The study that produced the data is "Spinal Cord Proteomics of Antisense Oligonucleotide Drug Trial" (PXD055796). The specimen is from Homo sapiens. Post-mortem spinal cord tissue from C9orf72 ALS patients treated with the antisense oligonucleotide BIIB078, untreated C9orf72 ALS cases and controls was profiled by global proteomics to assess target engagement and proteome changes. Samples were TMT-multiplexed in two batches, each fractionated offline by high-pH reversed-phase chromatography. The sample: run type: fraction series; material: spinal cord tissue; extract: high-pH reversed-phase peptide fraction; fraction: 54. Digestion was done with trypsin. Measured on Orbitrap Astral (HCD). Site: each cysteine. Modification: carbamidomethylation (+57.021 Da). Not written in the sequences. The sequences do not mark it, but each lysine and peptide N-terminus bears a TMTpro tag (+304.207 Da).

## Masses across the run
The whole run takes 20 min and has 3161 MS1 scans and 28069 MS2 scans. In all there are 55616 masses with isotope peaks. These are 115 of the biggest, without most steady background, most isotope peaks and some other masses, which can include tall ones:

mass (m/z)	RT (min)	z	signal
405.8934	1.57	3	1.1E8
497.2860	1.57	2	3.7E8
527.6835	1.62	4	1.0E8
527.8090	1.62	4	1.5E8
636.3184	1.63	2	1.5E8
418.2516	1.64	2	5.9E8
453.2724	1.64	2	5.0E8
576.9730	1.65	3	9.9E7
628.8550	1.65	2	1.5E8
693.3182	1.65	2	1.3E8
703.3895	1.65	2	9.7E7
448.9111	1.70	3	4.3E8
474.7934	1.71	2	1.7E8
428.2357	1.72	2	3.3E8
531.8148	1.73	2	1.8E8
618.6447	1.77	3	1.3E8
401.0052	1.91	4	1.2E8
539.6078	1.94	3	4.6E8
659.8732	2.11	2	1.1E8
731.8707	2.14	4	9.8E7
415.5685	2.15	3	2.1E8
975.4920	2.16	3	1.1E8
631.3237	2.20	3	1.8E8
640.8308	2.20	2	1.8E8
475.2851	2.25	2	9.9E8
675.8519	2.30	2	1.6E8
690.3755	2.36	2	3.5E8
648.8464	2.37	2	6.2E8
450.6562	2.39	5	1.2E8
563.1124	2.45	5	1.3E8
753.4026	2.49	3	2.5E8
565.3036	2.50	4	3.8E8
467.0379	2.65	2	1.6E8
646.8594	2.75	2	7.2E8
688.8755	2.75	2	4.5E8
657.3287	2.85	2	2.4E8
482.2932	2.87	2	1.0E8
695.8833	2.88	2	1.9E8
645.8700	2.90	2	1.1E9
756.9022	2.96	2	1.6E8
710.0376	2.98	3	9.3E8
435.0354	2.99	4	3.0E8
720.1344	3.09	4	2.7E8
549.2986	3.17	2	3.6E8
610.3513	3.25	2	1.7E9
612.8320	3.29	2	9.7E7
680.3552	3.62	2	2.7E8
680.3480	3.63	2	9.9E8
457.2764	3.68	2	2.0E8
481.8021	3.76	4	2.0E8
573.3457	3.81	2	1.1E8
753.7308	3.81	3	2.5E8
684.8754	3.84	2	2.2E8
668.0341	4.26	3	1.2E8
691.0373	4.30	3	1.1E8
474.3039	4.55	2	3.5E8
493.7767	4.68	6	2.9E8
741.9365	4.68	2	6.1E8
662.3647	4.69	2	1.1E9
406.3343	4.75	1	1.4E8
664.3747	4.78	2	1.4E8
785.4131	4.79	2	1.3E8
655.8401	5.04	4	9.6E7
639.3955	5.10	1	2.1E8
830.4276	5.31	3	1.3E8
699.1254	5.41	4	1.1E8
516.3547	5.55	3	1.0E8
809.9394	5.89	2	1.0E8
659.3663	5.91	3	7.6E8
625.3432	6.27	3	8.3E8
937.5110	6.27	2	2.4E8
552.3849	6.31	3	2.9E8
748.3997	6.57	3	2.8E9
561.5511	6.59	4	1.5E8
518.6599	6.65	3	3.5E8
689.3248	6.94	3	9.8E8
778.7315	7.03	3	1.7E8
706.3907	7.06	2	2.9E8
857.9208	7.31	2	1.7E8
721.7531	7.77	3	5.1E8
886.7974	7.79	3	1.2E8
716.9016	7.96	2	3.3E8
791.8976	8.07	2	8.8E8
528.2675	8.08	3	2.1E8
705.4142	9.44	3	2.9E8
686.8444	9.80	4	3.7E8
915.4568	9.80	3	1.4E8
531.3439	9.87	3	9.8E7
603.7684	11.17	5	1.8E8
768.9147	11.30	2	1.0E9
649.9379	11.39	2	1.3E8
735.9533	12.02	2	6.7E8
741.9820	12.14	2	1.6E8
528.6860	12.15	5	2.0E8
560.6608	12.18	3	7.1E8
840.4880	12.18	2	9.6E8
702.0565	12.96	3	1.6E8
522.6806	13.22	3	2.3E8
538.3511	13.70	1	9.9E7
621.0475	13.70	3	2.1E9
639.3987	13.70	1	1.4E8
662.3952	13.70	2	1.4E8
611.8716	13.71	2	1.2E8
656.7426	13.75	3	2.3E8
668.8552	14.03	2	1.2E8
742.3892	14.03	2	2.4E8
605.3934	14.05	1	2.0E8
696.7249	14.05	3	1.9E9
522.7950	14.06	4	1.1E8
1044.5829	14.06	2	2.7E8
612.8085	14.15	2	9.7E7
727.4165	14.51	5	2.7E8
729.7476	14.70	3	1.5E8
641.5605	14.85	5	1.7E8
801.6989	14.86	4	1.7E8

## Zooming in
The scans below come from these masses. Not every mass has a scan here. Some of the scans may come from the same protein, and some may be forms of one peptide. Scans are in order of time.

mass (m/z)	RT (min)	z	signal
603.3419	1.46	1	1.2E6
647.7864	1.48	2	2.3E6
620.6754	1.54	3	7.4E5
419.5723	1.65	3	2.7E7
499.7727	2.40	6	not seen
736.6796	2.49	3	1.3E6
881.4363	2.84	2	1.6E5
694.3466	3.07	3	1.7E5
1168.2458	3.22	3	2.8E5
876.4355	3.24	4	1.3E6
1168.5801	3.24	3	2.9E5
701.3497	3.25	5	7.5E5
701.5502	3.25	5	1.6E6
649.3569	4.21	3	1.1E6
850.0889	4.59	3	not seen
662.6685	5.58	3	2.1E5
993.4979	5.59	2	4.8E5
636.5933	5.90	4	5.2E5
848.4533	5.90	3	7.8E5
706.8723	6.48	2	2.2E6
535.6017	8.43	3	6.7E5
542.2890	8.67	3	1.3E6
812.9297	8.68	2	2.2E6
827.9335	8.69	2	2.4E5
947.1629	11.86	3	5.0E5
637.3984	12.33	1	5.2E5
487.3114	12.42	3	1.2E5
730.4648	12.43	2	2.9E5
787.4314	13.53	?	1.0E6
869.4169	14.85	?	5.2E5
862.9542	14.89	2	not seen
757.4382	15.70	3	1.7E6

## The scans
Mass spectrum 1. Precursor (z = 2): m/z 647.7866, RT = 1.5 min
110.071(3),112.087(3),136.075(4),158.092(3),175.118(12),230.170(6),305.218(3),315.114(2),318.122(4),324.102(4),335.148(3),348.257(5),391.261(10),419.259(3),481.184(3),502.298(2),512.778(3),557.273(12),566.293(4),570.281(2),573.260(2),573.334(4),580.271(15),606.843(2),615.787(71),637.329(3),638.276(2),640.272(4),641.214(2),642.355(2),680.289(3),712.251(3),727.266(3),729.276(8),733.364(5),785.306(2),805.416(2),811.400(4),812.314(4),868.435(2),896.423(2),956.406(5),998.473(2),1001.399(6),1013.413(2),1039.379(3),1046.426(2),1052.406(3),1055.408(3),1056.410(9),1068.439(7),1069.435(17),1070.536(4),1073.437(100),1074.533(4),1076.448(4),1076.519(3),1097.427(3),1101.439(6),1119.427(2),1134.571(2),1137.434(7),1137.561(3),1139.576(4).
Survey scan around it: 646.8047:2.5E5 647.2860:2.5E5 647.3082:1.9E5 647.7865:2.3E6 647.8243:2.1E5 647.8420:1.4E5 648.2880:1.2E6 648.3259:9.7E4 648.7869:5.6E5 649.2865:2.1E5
Likeliest peptide: NM(ox)ACYCR
Probability: 90%
Protein: Neutrophil defensin 1 (DEFA1, P59665)
Peak labels: 112.087: Imm-R-NH3 | 136.075: Imm-Y | 158.092: y1-NH3 | 175.118: y1 | 318.122: y2-NH3 | 335.148: y2 | 391.261: a1 | 419.259: b1 | 481.184: y3-NH3 | 566.293: b2 | 573.334: b3-CH4SO | 615.787: p-CH4SO(2+) | 637.329: b3 | 641.214: y4-NH3 | 712.251: y5-NH3 | 729.276: y5 | 733.364: b4-CH4SO | 812.314: y6-CH4SO | 896.423: b5-CH4SO

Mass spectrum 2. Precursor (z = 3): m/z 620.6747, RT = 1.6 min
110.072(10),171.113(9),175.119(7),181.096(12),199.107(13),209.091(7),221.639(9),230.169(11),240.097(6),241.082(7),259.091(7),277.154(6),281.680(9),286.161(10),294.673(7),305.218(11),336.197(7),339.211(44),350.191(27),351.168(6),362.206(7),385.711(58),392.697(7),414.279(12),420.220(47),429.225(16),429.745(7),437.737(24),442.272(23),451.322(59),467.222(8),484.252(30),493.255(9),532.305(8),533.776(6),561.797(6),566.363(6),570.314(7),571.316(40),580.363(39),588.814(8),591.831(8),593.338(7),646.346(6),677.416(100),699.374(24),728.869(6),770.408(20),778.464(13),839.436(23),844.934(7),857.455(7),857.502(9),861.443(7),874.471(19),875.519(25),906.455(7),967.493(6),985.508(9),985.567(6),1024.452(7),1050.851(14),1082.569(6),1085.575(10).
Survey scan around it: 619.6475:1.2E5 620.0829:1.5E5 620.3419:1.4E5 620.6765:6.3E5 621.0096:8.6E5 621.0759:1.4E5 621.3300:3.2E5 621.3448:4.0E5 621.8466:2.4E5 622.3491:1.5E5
Likeliest peptide: HEQASQPTPEK
Probability: 99%
Protein: Dystrobrevin alpha (DTNA, Q9Y4J8) (or a close relative)
Peak labels: 110.072: Imm-H | 171.113: int PT-CO | 181.096: int PT-H2O | 199.107: int PT | 221.639: b1(2+) | 277.154: b2-H2O(2+) | 281.680: y2-H2O(2+) | 286.161: b2(2+) | 339.211: y3(2+) | 350.191: b3(2+) | 385.711: b4(2+) | 414.279: a1 | 420.220: b5-H2O(2+) | 429.225: b5(2+) | 429.745: y5-NH3(2+) | 442.272: b1 | 451.322: y1 | 484.252: b6-H2O(2+) | 493.255: b6(2+) | 571.316: b2 | 580.363: y2 | 677.416: y3 | 699.374: b3 | 770.408: b4 | 778.464: y4 | 839.436: b5-H2O | 857.455: b5 | 857.502: y5-H2O | 875.519: y5 | 967.493: b6-H2O | 985.508: b6 | 985.567: y6-H2O | 1082.569: b7

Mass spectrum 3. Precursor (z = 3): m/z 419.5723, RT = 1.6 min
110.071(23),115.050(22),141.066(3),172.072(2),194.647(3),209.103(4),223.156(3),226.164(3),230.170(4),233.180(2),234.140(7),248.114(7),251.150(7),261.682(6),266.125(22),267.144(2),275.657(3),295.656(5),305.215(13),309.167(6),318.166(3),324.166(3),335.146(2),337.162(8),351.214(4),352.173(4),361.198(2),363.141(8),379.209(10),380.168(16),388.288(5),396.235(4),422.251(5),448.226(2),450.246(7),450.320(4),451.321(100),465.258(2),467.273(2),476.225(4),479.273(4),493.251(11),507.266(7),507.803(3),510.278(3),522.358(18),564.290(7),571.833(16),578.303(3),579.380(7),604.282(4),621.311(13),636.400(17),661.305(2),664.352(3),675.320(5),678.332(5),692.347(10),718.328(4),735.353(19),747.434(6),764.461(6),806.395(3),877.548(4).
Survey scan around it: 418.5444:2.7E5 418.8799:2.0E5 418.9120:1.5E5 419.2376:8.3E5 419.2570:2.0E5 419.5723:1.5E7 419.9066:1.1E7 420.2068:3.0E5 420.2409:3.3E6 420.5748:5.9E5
Likeliest peptide: LSGAGGAGGFR with an M+3 precursor
Probability: 80%
Protein: Alpha-internexin (INA, Q16352), if the peptide is right
Peak labels: 305.215: cleaved tag | 361.198: y3-H2O | 379.209: y3 | 507.266: y5 | 564.290: y6 | 604.282: y7-NH3 | 621.311: y7 | 675.320: y8-NH3 | 692.347: y8 | 747.434: b6

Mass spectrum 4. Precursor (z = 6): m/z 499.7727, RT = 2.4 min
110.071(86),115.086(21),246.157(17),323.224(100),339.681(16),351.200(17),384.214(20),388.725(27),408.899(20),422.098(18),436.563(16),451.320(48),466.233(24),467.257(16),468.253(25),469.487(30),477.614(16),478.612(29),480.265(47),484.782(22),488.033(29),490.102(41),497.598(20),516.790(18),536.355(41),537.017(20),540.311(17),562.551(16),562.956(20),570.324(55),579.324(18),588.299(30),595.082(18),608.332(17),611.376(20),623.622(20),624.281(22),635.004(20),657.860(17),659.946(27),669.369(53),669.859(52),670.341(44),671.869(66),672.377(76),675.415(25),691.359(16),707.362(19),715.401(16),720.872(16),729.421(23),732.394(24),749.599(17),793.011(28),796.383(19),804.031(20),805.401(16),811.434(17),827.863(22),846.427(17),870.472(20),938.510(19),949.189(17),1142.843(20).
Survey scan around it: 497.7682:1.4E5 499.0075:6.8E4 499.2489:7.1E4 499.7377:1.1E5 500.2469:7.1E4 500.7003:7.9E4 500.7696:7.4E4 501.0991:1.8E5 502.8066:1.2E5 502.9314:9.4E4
Likeliest peptide: no reliable match

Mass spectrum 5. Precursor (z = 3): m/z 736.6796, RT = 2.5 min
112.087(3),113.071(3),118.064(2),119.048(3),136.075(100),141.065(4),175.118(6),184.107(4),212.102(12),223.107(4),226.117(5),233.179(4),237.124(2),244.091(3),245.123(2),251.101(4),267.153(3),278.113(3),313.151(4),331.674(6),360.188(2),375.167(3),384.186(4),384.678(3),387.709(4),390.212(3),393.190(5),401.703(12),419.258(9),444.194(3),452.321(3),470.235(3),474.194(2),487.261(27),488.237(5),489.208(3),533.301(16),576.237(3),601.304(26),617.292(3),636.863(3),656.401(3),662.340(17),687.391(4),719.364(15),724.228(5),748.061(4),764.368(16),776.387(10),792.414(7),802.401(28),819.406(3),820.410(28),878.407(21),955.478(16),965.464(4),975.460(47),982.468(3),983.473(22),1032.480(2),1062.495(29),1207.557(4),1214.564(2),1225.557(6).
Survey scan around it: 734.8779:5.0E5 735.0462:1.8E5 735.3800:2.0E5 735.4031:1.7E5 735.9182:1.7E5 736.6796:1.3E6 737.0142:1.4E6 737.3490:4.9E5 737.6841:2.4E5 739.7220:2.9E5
Likeliest peptide: NNEGTYYSPNYNPQSR
Probability: 99%
Protein: Ceruloplasmin (CP, P00450)
Peak labels: 112.087: Imm-R-NH3 | 136.075: Imm-Y | 175.118: y1 | 184.107: int PN-CO | 212.102: int PN | 223.107: int YS-CO | 226.117: int PQ | 244.091: int NE | 245.123: y2-NH3 | 251.101: int YS | 278.113: int NY | 313.151: int PQS | 375.167: int PNY | 390.212: y3 | 419.258: b1 | 470.235: y4-NH3 | 487.261: y4 | 488.237: y8(2+) | 489.208: int PNYN | 533.301: b2 | 601.304: y5 | 662.340: b3 | 719.364: b4 | 764.368: y6 | 792.414: a5 | 802.401: b5-H2O | 820.410: b5 | 878.407: y7 | 955.478: a6 | 965.464: b6-H2O | 975.460: y8 | 983.473: b6 | 1062.495: y9 | 1207.557: y10-H2O | 1225.557: y10

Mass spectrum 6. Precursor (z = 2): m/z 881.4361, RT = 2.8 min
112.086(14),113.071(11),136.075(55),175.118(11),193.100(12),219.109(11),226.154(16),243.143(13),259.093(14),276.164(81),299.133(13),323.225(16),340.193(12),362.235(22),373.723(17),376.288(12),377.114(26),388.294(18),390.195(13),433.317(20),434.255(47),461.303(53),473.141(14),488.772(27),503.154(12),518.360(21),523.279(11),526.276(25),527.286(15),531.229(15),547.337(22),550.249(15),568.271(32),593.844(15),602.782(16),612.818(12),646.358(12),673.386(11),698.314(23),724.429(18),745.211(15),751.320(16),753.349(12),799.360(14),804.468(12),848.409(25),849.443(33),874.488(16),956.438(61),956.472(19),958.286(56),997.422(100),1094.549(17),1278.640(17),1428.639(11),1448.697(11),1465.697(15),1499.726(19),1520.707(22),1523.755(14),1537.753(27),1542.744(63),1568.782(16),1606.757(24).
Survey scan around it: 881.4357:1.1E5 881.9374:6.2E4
Likeliest peptide: GVITM(ox)NEEYETR
Probability: 90%
Protein: Phosphatidylglycerophosphatase and protein-tyrosine phosphatase 1 (PTPMT1, Q8WUK0)
Peak labels: 112.086: Imm-R-NH3 | 136.075: Imm-Y | 175.118: y1 | 276.164: y2 | 362.235: b1 | 461.303: b2 | 568.271: y4 | 1523.755: b11-CH4SO

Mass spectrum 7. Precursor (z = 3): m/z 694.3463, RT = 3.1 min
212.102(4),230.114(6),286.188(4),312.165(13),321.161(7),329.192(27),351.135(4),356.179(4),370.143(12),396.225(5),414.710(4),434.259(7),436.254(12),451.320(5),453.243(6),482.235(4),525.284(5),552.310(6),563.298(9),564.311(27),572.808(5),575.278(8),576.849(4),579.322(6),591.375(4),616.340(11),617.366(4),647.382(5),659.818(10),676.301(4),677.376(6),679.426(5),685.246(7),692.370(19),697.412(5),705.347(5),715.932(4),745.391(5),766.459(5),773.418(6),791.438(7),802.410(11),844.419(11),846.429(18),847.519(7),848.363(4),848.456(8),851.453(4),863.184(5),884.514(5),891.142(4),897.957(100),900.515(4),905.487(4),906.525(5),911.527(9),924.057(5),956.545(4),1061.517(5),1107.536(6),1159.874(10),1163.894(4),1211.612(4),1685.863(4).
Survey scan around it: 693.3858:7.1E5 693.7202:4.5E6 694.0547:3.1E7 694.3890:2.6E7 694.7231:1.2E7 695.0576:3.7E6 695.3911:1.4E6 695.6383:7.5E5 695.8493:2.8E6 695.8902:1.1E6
Likeliest peptide: MQQVGGN(deam)SQTESSLPGR
Probability: 90%
Protein: C-Jun-amino-terminal kinase-interacting protein 3 (MAPK8IP3, Q9UPT6)
Peak labels: 312.165: y3-NH3 | 329.192: y3 | 414.710: y8-H2O(2+) | 436.254: b1 | 564.311: b2 | 616.340: y6 | 692.370: b3 | 791.438: b4 | 846.429: y8 | 848.456: b5 | 905.487: b6 | 1061.517: y10 | 1107.536: b8

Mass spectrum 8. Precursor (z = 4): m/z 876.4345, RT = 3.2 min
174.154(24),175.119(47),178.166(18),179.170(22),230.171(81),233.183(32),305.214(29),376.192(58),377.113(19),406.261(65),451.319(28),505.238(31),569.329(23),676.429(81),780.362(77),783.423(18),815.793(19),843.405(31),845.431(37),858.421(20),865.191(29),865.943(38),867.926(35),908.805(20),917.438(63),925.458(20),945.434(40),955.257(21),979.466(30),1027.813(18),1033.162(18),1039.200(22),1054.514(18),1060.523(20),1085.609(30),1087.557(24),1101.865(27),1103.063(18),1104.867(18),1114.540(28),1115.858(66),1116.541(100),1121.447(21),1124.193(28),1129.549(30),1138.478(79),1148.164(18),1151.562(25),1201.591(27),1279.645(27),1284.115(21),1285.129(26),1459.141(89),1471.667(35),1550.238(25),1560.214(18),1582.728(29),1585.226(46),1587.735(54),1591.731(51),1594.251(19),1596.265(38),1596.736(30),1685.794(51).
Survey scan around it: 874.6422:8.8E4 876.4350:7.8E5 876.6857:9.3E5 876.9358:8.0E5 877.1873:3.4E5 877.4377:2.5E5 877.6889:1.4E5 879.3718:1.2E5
Likeliest peptide: TYCSEPEKVDKDNEDFQESNR
Probability: 99%
Protein: Ceruloplasmin (CP, P00450)
Peak labels: 175.119: y1 | 305.214: cleaved tag | 376.192: y3 | 377.113: int CSE | 406.261: b1 | 505.238: y4 | 569.329: b2 | 780.362: y6 | 843.405: y11(2+) | 917.438: a5 | 925.458: y18(3+) | 945.434: b5 | 1033.162: y20(3+) | 1121.447: y9-NH3 | 1138.478: y9 | 1279.645: y16(2+) | 1685.794: y11

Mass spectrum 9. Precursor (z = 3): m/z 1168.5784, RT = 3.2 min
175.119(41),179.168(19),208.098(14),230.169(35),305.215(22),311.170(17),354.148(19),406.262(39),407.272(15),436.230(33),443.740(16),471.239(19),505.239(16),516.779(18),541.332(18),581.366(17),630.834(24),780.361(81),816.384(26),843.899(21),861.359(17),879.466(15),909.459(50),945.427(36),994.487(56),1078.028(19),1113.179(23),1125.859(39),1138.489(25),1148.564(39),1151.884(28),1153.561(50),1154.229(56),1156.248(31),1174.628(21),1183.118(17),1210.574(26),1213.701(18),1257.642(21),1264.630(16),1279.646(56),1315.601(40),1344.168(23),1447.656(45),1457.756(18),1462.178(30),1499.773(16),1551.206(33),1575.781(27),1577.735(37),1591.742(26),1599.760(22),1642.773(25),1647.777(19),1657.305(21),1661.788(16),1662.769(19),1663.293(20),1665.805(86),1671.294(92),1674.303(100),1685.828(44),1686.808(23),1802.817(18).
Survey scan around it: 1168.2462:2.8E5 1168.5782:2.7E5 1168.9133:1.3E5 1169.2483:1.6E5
Likeliest peptide: TYCSEPEKVDKDNEDFQESNR with an M+1 precursor
Probability: 90%
Protein: Ceruloplasmin (CP, P00450)
Peak labels: 175.119: y1 | 305.215: cleaved tag | 406.262: b1 | 505.239: y4 | 541.332: a2 | 780.361: y6 | 816.384: b4 | 909.459: b10(2+) | 945.427: b5 | 1138.489: y9 | 1174.628: b12-NH3(2+) | 1183.118: b12(2+) | 1279.646: y16(2+) | 1344.168: y17(2+) | 1499.773: b17(2+) | 1685.828: y11

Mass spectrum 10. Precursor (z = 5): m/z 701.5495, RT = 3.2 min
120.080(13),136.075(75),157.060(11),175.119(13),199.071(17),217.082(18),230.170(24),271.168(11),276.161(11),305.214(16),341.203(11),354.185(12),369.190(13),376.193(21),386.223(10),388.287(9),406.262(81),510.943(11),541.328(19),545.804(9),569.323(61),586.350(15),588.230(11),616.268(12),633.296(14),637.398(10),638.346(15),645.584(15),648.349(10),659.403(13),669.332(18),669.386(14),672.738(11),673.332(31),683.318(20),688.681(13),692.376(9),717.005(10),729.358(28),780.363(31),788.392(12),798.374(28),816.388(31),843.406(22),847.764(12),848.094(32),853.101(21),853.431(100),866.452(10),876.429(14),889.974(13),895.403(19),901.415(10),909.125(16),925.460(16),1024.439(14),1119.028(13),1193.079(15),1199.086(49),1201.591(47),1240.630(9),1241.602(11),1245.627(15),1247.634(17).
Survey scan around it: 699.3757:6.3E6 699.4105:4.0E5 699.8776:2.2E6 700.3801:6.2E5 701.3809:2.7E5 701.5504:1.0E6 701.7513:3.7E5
Likeliest peptide: TYCSEPEKVDKDNEDFQESNR with an M+1 precursor
Probability: 95%
Protein: Ceruloplasmin (CP, P00450)
Peak labels: 120.080: Imm-F | 136.075: Imm-Y | 175.119: y1 | 199.071: int SE-H2O | 217.082: int SE | 305.214: cleaved tag | 376.193: y3 | 406.262: b1 | 541.328: a2 | 569.323: b2 | 616.268: y5-NH3 | 633.296: y5 | 659.403: int PEK | 729.358: b3 | 780.363: y6 | 788.392: a4 | 798.374: b4-H2O | 816.388: b4 | 843.406: y11(2+) | 853.431: y16(3+) | 895.403: y7 | 925.460: y18(3+) | 1024.439: y8

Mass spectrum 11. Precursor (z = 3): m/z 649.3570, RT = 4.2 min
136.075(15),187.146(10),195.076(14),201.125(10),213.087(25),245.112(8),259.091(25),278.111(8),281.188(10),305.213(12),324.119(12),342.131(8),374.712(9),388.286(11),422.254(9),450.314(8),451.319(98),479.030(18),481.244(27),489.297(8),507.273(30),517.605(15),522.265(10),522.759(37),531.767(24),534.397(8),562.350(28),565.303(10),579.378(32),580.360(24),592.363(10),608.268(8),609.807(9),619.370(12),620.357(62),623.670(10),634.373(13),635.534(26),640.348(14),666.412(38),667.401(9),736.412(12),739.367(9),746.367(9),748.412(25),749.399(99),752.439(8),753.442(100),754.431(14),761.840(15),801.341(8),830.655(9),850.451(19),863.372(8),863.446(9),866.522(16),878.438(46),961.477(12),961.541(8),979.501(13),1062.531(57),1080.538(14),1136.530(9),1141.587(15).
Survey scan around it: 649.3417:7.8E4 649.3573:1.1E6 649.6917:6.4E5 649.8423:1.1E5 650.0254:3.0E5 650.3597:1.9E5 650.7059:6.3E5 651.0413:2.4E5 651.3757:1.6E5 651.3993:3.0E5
Likeliest peptide: SN(deam)IEETTISSQK
Probability: 98%
Protein: Alpha-internexin (INA, Q16352)
Peak labels: 201.125: int IS | 259.091: int EE | 305.213: cleaved tag | 451.319: y1 | 507.273: b2 | 562.350: y2-NH3 | 579.378: y2 | 592.363: a3 | 620.357: b3 | 666.412: y3 | 736.412: y4-NH3 | 749.399: b4 | 753.442: y4 | 850.451: a5 | 866.522: y5 | 878.438: b5 | 961.477: b6-H2O | 1062.531: b7-H2O | 1080.538: b7

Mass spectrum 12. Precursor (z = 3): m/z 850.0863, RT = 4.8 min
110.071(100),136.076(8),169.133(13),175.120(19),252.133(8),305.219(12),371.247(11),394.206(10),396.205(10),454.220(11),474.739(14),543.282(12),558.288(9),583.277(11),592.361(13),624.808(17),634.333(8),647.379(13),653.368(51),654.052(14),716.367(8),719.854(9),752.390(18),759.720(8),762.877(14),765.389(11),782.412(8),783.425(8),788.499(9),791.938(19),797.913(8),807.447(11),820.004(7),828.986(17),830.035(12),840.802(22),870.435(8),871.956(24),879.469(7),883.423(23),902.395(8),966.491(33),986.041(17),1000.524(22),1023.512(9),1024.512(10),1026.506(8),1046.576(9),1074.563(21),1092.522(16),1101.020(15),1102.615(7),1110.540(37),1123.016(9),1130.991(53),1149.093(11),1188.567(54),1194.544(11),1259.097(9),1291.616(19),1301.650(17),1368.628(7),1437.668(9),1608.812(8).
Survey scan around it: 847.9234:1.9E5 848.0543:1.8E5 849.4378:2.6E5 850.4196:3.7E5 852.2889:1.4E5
Likeliest peptide: SSLCVN(deam)GSHIYNEEPQGPVR
Probability: 98%
Protein: Rab11 family-interacting protein 5 (RAB11FIP5, Q9BXF6)
Peak labels: 110.071: Imm-H | 136.076: Imm-Y | 175.120: y1 | 371.247: y3 | 592.361: b3 | 653.368: y6 | 719.854: y12(2+) | 752.390: b4 | 765.389: y7-NH3 | 782.412: y7 | 966.491: b6 | 1023.512: b7 | 1024.512: b7 isotope | 1092.522: b8-H2O | 1110.540: b8 | 1188.567: y10 | 1301.650: y11

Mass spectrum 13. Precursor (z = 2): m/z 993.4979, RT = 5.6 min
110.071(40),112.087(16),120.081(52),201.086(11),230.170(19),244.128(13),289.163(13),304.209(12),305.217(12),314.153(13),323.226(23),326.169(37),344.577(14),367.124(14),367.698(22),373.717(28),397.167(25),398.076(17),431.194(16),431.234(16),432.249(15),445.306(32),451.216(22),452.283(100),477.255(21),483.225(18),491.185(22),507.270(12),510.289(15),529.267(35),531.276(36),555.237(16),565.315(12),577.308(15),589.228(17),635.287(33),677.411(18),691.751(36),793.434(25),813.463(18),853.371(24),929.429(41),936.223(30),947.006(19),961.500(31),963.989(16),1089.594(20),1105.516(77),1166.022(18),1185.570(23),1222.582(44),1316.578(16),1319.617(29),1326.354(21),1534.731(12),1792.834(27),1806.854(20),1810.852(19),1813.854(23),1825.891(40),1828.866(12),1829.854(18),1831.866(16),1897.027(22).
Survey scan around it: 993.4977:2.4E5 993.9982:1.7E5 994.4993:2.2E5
Likeliest peptide: FQSPYEEQLEQQR
Probability: 90%
Protein: Golgi integral membrane protein 4 (GOLIM4, O00461)
Peak labels: 112.087: Imm-R-NH3 | 120.081: Imm-F | 431.234: y3 | 452.283: b1 | 1185.570: b7 | 1222.582: y9 | 1319.617: y10 | 1534.731: y12

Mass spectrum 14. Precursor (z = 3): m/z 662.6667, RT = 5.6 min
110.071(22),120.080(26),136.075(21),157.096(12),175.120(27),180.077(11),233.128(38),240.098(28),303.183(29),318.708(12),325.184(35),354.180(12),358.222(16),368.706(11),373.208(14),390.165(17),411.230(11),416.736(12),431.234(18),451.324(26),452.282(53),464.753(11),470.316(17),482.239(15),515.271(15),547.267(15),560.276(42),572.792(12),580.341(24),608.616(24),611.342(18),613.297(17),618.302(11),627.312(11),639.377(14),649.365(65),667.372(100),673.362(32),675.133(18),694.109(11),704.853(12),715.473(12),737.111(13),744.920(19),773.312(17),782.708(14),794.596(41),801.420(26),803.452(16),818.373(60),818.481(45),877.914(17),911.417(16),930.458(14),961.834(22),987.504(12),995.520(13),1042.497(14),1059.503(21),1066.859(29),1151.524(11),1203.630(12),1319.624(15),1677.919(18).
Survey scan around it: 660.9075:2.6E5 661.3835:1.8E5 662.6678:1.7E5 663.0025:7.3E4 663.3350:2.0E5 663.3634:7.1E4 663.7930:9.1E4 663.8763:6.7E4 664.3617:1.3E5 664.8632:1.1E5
The same neutral mass as scan 13, at another charge and at about the same time. Recurring here: scan 13's b1, y3 and y10.
Likeliest peptide: FQSPYEEQLEQQR
Probability: 99%
Protein: Golgi integral membrane protein 4 (GOLIM4, O00461)
Peak labels: 120.080: Imm-F | 136.075: Imm-Y | 175.120: y1 | 390.165: int PYE | 431.234: y3 | 452.282: b1 | 560.276: y4 | 580.341: b2 | 639.377: a3 | 649.365: b3-H2O | 667.372: b3 | 673.362: y5 | 801.420: y6 | 930.458: y7 | 1059.503: y8 | 1319.624: y10

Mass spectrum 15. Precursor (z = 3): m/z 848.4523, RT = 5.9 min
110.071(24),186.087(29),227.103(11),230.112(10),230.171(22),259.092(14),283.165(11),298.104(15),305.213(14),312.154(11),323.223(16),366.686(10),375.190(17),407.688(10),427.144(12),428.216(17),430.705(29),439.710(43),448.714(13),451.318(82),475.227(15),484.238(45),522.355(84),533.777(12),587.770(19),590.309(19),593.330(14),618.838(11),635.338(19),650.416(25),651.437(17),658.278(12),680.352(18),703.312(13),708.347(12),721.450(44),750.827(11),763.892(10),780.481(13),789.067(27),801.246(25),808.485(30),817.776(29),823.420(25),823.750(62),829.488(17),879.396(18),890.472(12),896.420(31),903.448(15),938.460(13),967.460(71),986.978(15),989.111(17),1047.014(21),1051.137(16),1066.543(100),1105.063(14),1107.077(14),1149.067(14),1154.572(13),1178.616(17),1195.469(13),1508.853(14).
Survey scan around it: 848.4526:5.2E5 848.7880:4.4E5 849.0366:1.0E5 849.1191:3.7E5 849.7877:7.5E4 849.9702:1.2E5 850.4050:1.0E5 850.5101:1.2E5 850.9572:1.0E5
Likeliest peptide: SNSSSEAVLGQEELSAQAK
Probability: 99%
Protein: Rab11 family-interacting protein 5 (RAB11FIP5, Q9BXF6)
Peak labels: 305.213: cleaved tag | 428.216: int LGQE | 451.318: y1 | 522.355: y2 | 593.330: b3 | 650.416: y3 | 680.352: b4 | 721.450: y4 | 808.485: y5 | 879.396: b6-NH3 | 896.420: b6 | 967.460: b7 | 1066.543: b8

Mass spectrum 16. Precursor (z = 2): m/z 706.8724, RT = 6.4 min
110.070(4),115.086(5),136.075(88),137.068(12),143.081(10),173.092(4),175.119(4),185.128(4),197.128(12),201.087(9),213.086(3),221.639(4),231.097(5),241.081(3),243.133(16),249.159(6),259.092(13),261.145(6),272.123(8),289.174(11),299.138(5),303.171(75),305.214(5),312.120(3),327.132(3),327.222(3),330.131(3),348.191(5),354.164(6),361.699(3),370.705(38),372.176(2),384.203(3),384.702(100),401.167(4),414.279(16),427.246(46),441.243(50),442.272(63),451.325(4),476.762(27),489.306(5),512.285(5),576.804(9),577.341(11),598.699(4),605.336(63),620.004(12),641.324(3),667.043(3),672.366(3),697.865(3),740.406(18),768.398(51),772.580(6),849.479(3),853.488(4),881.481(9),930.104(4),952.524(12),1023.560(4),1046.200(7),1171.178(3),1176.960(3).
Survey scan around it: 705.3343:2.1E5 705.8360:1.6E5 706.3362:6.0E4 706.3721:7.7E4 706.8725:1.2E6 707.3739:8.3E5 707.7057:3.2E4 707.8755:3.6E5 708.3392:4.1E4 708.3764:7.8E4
Likeliest peptide: HYYIAAEEI
Probability: 99%
Protein: Ceruloplasmin (CP, P00450)
Peak labels: 110.070: Imm-H | 115.086: int AA-CO | 136.075: Imm-Y | 143.081: int AA | 173.092: int AE-CO | 185.128: int IA | 201.087: int AE | 231.097: int EE-CO | 241.081: int EE-H2O | 243.133: y2-H2O | 259.092: int EE | 261.145: y2 | 272.123: int AAE | 299.138: int YY-CO | 305.214: cleaved tag | 312.120: int AEE-H2O | 327.132: int YY | 330.131: int AEE | 348.191: int YIA | 372.176: y3-H2O | 401.167: int AAEE | 414.279: a1 | 441.243: b4(2+) | 442.272: b1 | 476.762: b5(2+) | 512.285: b6(2+) | 576.804: b7(2+) | 577.341: a2 | 605.336: b2 | 641.324: b8(2+) | 697.865: p-H2O(2+) | 740.406: a3 | 768.398: b3 | 853.488: a4 | 881.481: b4 | 952.524: b5 | 1023.560: b6

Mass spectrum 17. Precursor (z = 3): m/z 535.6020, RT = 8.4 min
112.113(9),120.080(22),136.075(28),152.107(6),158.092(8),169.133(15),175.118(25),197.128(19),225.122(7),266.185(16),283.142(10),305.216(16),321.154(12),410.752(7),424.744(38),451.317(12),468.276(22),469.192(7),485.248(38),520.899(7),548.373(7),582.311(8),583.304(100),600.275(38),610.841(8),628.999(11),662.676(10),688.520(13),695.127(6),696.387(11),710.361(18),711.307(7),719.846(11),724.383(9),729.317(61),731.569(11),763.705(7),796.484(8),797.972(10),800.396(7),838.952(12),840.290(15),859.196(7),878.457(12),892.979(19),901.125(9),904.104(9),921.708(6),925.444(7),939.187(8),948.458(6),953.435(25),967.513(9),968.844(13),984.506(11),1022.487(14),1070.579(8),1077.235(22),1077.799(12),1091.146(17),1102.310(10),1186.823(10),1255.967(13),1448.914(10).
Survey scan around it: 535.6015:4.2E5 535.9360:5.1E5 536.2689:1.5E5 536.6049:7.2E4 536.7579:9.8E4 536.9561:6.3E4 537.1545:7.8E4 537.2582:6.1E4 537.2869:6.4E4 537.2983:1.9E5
Likeliest peptide: YDPT(-h2o)IEDFYR
Probability: 85%
Protein: Ras-related protein Rap-2c (RAP2C, Q9Y3L5) (or a close relative)
Peak labels: 120.080: Imm-F | 136.075: Imm-Y | 158.092: y1-NH3 | 175.118: y1 | 305.216: cleaved tag | 321.154: y2-NH3 | 468.276: b1 | 485.248: y3 | 583.304: b2 | 600.275: y4 | 711.307: y5-H2O | 729.317: y5 | 925.444: y7 | 1022.487: y8

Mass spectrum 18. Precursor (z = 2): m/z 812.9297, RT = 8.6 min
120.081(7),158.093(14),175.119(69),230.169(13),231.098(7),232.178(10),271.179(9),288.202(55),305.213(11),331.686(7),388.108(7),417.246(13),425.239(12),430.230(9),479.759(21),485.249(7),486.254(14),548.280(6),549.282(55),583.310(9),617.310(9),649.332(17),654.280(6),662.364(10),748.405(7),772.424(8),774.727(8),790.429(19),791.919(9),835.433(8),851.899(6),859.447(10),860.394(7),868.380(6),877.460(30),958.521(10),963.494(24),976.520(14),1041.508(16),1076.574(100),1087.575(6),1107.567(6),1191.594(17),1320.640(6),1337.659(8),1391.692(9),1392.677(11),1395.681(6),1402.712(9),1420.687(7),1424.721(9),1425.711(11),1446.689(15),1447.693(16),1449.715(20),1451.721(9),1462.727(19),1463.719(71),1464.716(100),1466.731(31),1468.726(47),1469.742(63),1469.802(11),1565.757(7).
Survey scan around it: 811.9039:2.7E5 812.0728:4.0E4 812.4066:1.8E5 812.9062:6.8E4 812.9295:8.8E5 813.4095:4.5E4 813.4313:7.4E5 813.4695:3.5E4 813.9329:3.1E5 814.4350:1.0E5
Likeliest peptide: EDIQSVMTEIR
Probability: 99%
Protein: Coatomer subunit beta (COPB1, P53618)
Peak labels: 158.093: y1-NH3 | 175.119: y1 | 231.098: int TE | 271.179: y2-NH3 | 288.202: y2 | 305.213: cleaved tag | 417.246: y3 | 549.282: b2 | 649.332: y5 | 662.364: b3 | 748.405: y6 | 772.424: b4-H2O | 790.429: b4 | 835.433: y7 | 859.447: b5-H2O | 877.460: b5 | 958.521: b6-H2O | 963.494: y8 | 976.520: b6 | 1076.574: y9 | 1107.567: b7 | 1191.594: y10 | 1320.640: b9-NH3 | 1337.659: b9

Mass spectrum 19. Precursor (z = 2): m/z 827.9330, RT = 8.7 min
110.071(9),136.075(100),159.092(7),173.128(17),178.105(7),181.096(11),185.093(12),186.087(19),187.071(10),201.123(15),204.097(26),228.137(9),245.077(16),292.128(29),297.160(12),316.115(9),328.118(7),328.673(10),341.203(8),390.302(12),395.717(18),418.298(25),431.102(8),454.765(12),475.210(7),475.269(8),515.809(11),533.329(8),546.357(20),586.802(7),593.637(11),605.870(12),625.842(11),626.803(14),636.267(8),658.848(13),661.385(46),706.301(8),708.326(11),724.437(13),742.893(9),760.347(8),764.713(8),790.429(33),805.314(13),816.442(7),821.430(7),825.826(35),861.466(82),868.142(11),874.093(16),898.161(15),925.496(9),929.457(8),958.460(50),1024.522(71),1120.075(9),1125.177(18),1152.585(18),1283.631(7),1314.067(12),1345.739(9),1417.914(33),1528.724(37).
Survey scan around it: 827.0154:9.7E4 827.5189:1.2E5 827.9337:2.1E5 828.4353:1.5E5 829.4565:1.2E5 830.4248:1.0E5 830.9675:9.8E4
Likeliest peptide: LQDEAYQVSLQG
Probability: 99%
Protein: Dystrobrevin alpha (DTNA, Q9Y4J8)
Peak labels: 136.075: Imm-Y | 186.087: y2-H2O | 187.071: y2-NH3 | 204.097: y2 | 316.115: int DEA | 390.302: a1 | 418.298: b1 | 546.357: b2 | 661.385: b3 | 790.429: b4 | 861.466: b5 | 1024.522: b6 | 1152.585: b7

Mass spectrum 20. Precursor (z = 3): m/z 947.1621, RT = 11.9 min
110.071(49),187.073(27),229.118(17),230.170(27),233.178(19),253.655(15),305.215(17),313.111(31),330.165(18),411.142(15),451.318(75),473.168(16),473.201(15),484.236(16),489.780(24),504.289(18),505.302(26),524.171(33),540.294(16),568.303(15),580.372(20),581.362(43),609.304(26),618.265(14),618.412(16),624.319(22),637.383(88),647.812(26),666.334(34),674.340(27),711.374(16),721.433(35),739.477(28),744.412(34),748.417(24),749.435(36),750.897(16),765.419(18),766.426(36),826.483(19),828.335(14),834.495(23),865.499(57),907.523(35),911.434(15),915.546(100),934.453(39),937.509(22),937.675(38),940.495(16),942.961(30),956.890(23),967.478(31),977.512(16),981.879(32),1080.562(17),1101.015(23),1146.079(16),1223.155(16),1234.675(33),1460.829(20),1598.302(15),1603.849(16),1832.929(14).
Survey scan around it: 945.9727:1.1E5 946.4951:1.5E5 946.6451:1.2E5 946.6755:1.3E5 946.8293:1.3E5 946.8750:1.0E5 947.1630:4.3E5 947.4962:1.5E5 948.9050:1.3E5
Likeliest peptide: YLRSVGDGETVEFDVVEGEK with an M+3 precursor
Probability: 80%
Protein: Y-box-binding protein 1 (YBX1, P67809) (or a close relative), if the peptide is right
Peak labels: 305.215: cleaved tag | 330.165: int ETV | 451.318: y1 | 540.294: y7(2+) | 568.303: b8-NH3(2+) | 581.362: b2 | 637.383: y3 | 748.417: y4-H2O | 766.426: y4 | 865.499: y5 | 940.495: p-NH3(3+) | 977.512: b15-H2O(2+)

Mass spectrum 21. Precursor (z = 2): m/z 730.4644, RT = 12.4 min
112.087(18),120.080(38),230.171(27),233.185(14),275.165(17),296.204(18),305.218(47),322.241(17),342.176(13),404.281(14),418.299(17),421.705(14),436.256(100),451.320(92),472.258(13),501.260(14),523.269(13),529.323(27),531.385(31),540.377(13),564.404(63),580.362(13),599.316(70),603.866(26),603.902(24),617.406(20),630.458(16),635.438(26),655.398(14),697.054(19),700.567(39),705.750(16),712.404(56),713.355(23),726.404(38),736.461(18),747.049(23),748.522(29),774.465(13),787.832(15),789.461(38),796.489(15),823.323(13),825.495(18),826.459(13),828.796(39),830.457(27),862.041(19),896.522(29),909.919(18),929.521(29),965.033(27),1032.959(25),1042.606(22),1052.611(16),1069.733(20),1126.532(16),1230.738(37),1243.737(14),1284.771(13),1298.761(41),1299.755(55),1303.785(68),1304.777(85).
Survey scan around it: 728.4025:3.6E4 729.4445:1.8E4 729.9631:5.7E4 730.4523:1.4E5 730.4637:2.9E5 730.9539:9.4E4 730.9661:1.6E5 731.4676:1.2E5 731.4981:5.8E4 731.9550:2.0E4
Likeliest peptide: MYLLALK
Probability: 99%
Protein: Microsomal triglyceride transfer protein large subunit (MTTP, P55157)
Peak labels: 436.256: b1 | 451.320: y1 | 564.404: y2 | 599.316: b2 | 635.438: y3 | 712.404: b3 | 748.522: y4 | 825.495: b4 | 896.522: b5

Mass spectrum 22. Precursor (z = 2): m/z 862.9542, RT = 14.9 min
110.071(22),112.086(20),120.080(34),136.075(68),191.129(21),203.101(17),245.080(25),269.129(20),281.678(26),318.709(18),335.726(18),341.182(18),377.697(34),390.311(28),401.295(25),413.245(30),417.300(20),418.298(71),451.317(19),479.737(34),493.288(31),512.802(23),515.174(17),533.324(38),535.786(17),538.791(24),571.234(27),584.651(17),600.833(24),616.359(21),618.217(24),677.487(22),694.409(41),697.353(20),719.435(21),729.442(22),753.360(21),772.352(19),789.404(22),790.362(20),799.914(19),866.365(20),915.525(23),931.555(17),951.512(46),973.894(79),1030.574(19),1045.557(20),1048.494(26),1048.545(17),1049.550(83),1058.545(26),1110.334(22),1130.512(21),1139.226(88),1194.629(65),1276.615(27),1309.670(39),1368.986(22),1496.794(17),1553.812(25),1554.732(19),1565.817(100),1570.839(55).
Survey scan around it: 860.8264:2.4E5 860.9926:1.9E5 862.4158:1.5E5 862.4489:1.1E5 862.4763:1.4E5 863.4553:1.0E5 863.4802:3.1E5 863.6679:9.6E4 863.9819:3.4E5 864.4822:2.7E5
Likeliest peptide: no peptide assigned

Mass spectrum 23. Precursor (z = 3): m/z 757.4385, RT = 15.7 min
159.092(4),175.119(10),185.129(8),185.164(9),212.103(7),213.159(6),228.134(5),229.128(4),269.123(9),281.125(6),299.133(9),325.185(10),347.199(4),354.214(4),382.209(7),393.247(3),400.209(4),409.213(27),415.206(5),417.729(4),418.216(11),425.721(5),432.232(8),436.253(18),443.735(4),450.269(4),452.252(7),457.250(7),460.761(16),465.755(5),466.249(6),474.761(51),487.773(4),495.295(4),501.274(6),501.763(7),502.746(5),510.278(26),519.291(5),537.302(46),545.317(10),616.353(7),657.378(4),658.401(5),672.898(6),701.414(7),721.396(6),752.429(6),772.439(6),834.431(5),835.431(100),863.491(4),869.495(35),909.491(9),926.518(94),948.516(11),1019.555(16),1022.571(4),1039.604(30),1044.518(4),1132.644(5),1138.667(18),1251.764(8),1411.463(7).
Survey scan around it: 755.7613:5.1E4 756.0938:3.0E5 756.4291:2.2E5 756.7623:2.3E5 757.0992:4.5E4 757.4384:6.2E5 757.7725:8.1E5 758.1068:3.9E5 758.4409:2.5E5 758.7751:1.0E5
Likeliest peptide: MTPSNIAIVLGPNLLWAR
Probability: 99%
Protein: Rho GTPase-activating protein 17 (ARHGAP17, Q68EM7)
Peak labels: 159.092: Imm-W | 175.119: y1 | 185.129: int IA | 185.164: int IV-CO | 212.103: int PN | 213.159: int IV | 228.134: int NI | 229.128: y2-NH3 | 269.123: int GPN | 281.125: int PSN-H2O | 299.133: int PSN | 325.185: int PNL | 382.209: int LGPN | 415.206: y3-NH3 | 432.232: y3 | 436.253: b1 | 519.291: b2-H2O | 537.302: b2 | 545.317: y4 | 616.353: b3-H2O | 658.401: y5 | 721.396: b4 | 772.439: y6 | 835.431: b5 | 869.495: y7 | 909.491: y8-NH3 | 926.518: y8 | 948.516: b6 | 1019.555: b7 | 1022.571: y9-NH3 | 1039.604: y9 | 1132.644: b8 | 1138.667: y10 | 1251.764: y11

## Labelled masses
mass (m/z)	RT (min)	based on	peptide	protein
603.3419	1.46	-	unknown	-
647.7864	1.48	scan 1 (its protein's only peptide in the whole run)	NM(ox)ACYCR	DEFA1 (rests on one peptide)
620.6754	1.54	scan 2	HEQASQPTPEK	DTNA (or a close relative)
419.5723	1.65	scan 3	LSGAGGAGGFR with an M+3 precursor (uncertain)	INA, if the peptide is right
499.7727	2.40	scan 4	unknown	-
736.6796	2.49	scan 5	NNEGTYYSPNYNPQSR	CP
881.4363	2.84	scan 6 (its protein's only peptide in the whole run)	GVITM(ox)NEEYETR	PTPMT1 (rests on one peptide)
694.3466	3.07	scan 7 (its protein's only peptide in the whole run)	MQQVGGN(deam)SQTESSLPGR	MAPK8IP3 (rests on one peptide)
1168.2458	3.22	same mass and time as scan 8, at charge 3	TYCSEPEKVDKDNEDFQESNR	CP
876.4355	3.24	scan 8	TYCSEPEKVDKDNEDFQESNR	CP
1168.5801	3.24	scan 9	TYCSEPEKVDKDNEDFQESNR with an M+1 precursor	CP
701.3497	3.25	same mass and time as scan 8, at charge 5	TYCSEPEKVDKDNEDFQESNR	CP
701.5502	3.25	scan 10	TYCSEPEKVDKDNEDFQESNR with an M+1 precursor	CP
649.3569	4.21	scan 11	SN(deam)IEETTISSQK	INA
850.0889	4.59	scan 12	SSLCVN(deam)GSHIYNEEPQGPVR	RAB11FIP5
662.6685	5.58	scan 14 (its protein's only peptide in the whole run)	FQSPYEEQLEQQR	GOLIM4 (rests on one peptide)
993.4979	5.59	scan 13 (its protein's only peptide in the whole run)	FQSPYEEQLEQQR	GOLIM4 (rests on one peptide)
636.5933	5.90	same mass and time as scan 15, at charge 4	SNSSSEAVLGQEELSAQAK	RAB11FIP5
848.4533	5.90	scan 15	SNSSSEAVLGQEELSAQAK	RAB11FIP5
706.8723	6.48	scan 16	HYYIAAEEI	CP
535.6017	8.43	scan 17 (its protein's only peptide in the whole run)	YDPT(-h2o)IEDFYR	RAP2C (or a close relative) (rests on one peptide)
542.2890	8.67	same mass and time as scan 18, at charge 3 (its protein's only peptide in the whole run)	EDIQSVMTEIR	COPB1 (rests on one peptide)
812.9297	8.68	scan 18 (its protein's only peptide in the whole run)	EDIQSVMTEIR	COPB1 (rests on one peptide)
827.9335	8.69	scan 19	LQDEAYQVSLQG	DTNA
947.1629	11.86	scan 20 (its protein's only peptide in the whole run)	YLRSVGDGETVEFDVVEGEK with an M+3 precursor (uncertain)	YBX1 (or a close relative), if the peptide is right (rests on one peptide)
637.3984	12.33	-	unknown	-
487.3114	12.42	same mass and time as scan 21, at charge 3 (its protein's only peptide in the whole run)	MYLLALK	MTTP (rests on one peptide)
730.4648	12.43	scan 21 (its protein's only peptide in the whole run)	MYLLALK	MTTP (rests on one peptide)
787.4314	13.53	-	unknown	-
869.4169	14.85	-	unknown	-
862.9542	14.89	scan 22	unknown	-
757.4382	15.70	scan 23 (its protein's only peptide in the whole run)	MTPSNIAIVLGPNLLWAR	ARHGAP17 (rests on one peptide)

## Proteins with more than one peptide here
- Scans 2 and 19: 2 peptides of Dystrobrevin alpha (DTNA, Q9Y4J8). These scans cover residues 497-507 and 732-743 of its 743 residues. 1 of the peptides could also come from a close relative.
- Scans 5, 8, 9, 10 and 16: 3 peptides of Ceruloplasmin (CP, P00450). These scans cover residues 238-258, 373-381 and 485-500 of its 1065 residues.
- Scans 12 and 15: 2 peptides of Rab11 family-interacting protein 5 (RAB11FIP5, Q9BXF6). These scans cover residues 334-353 and 393-411 of its 653 residues.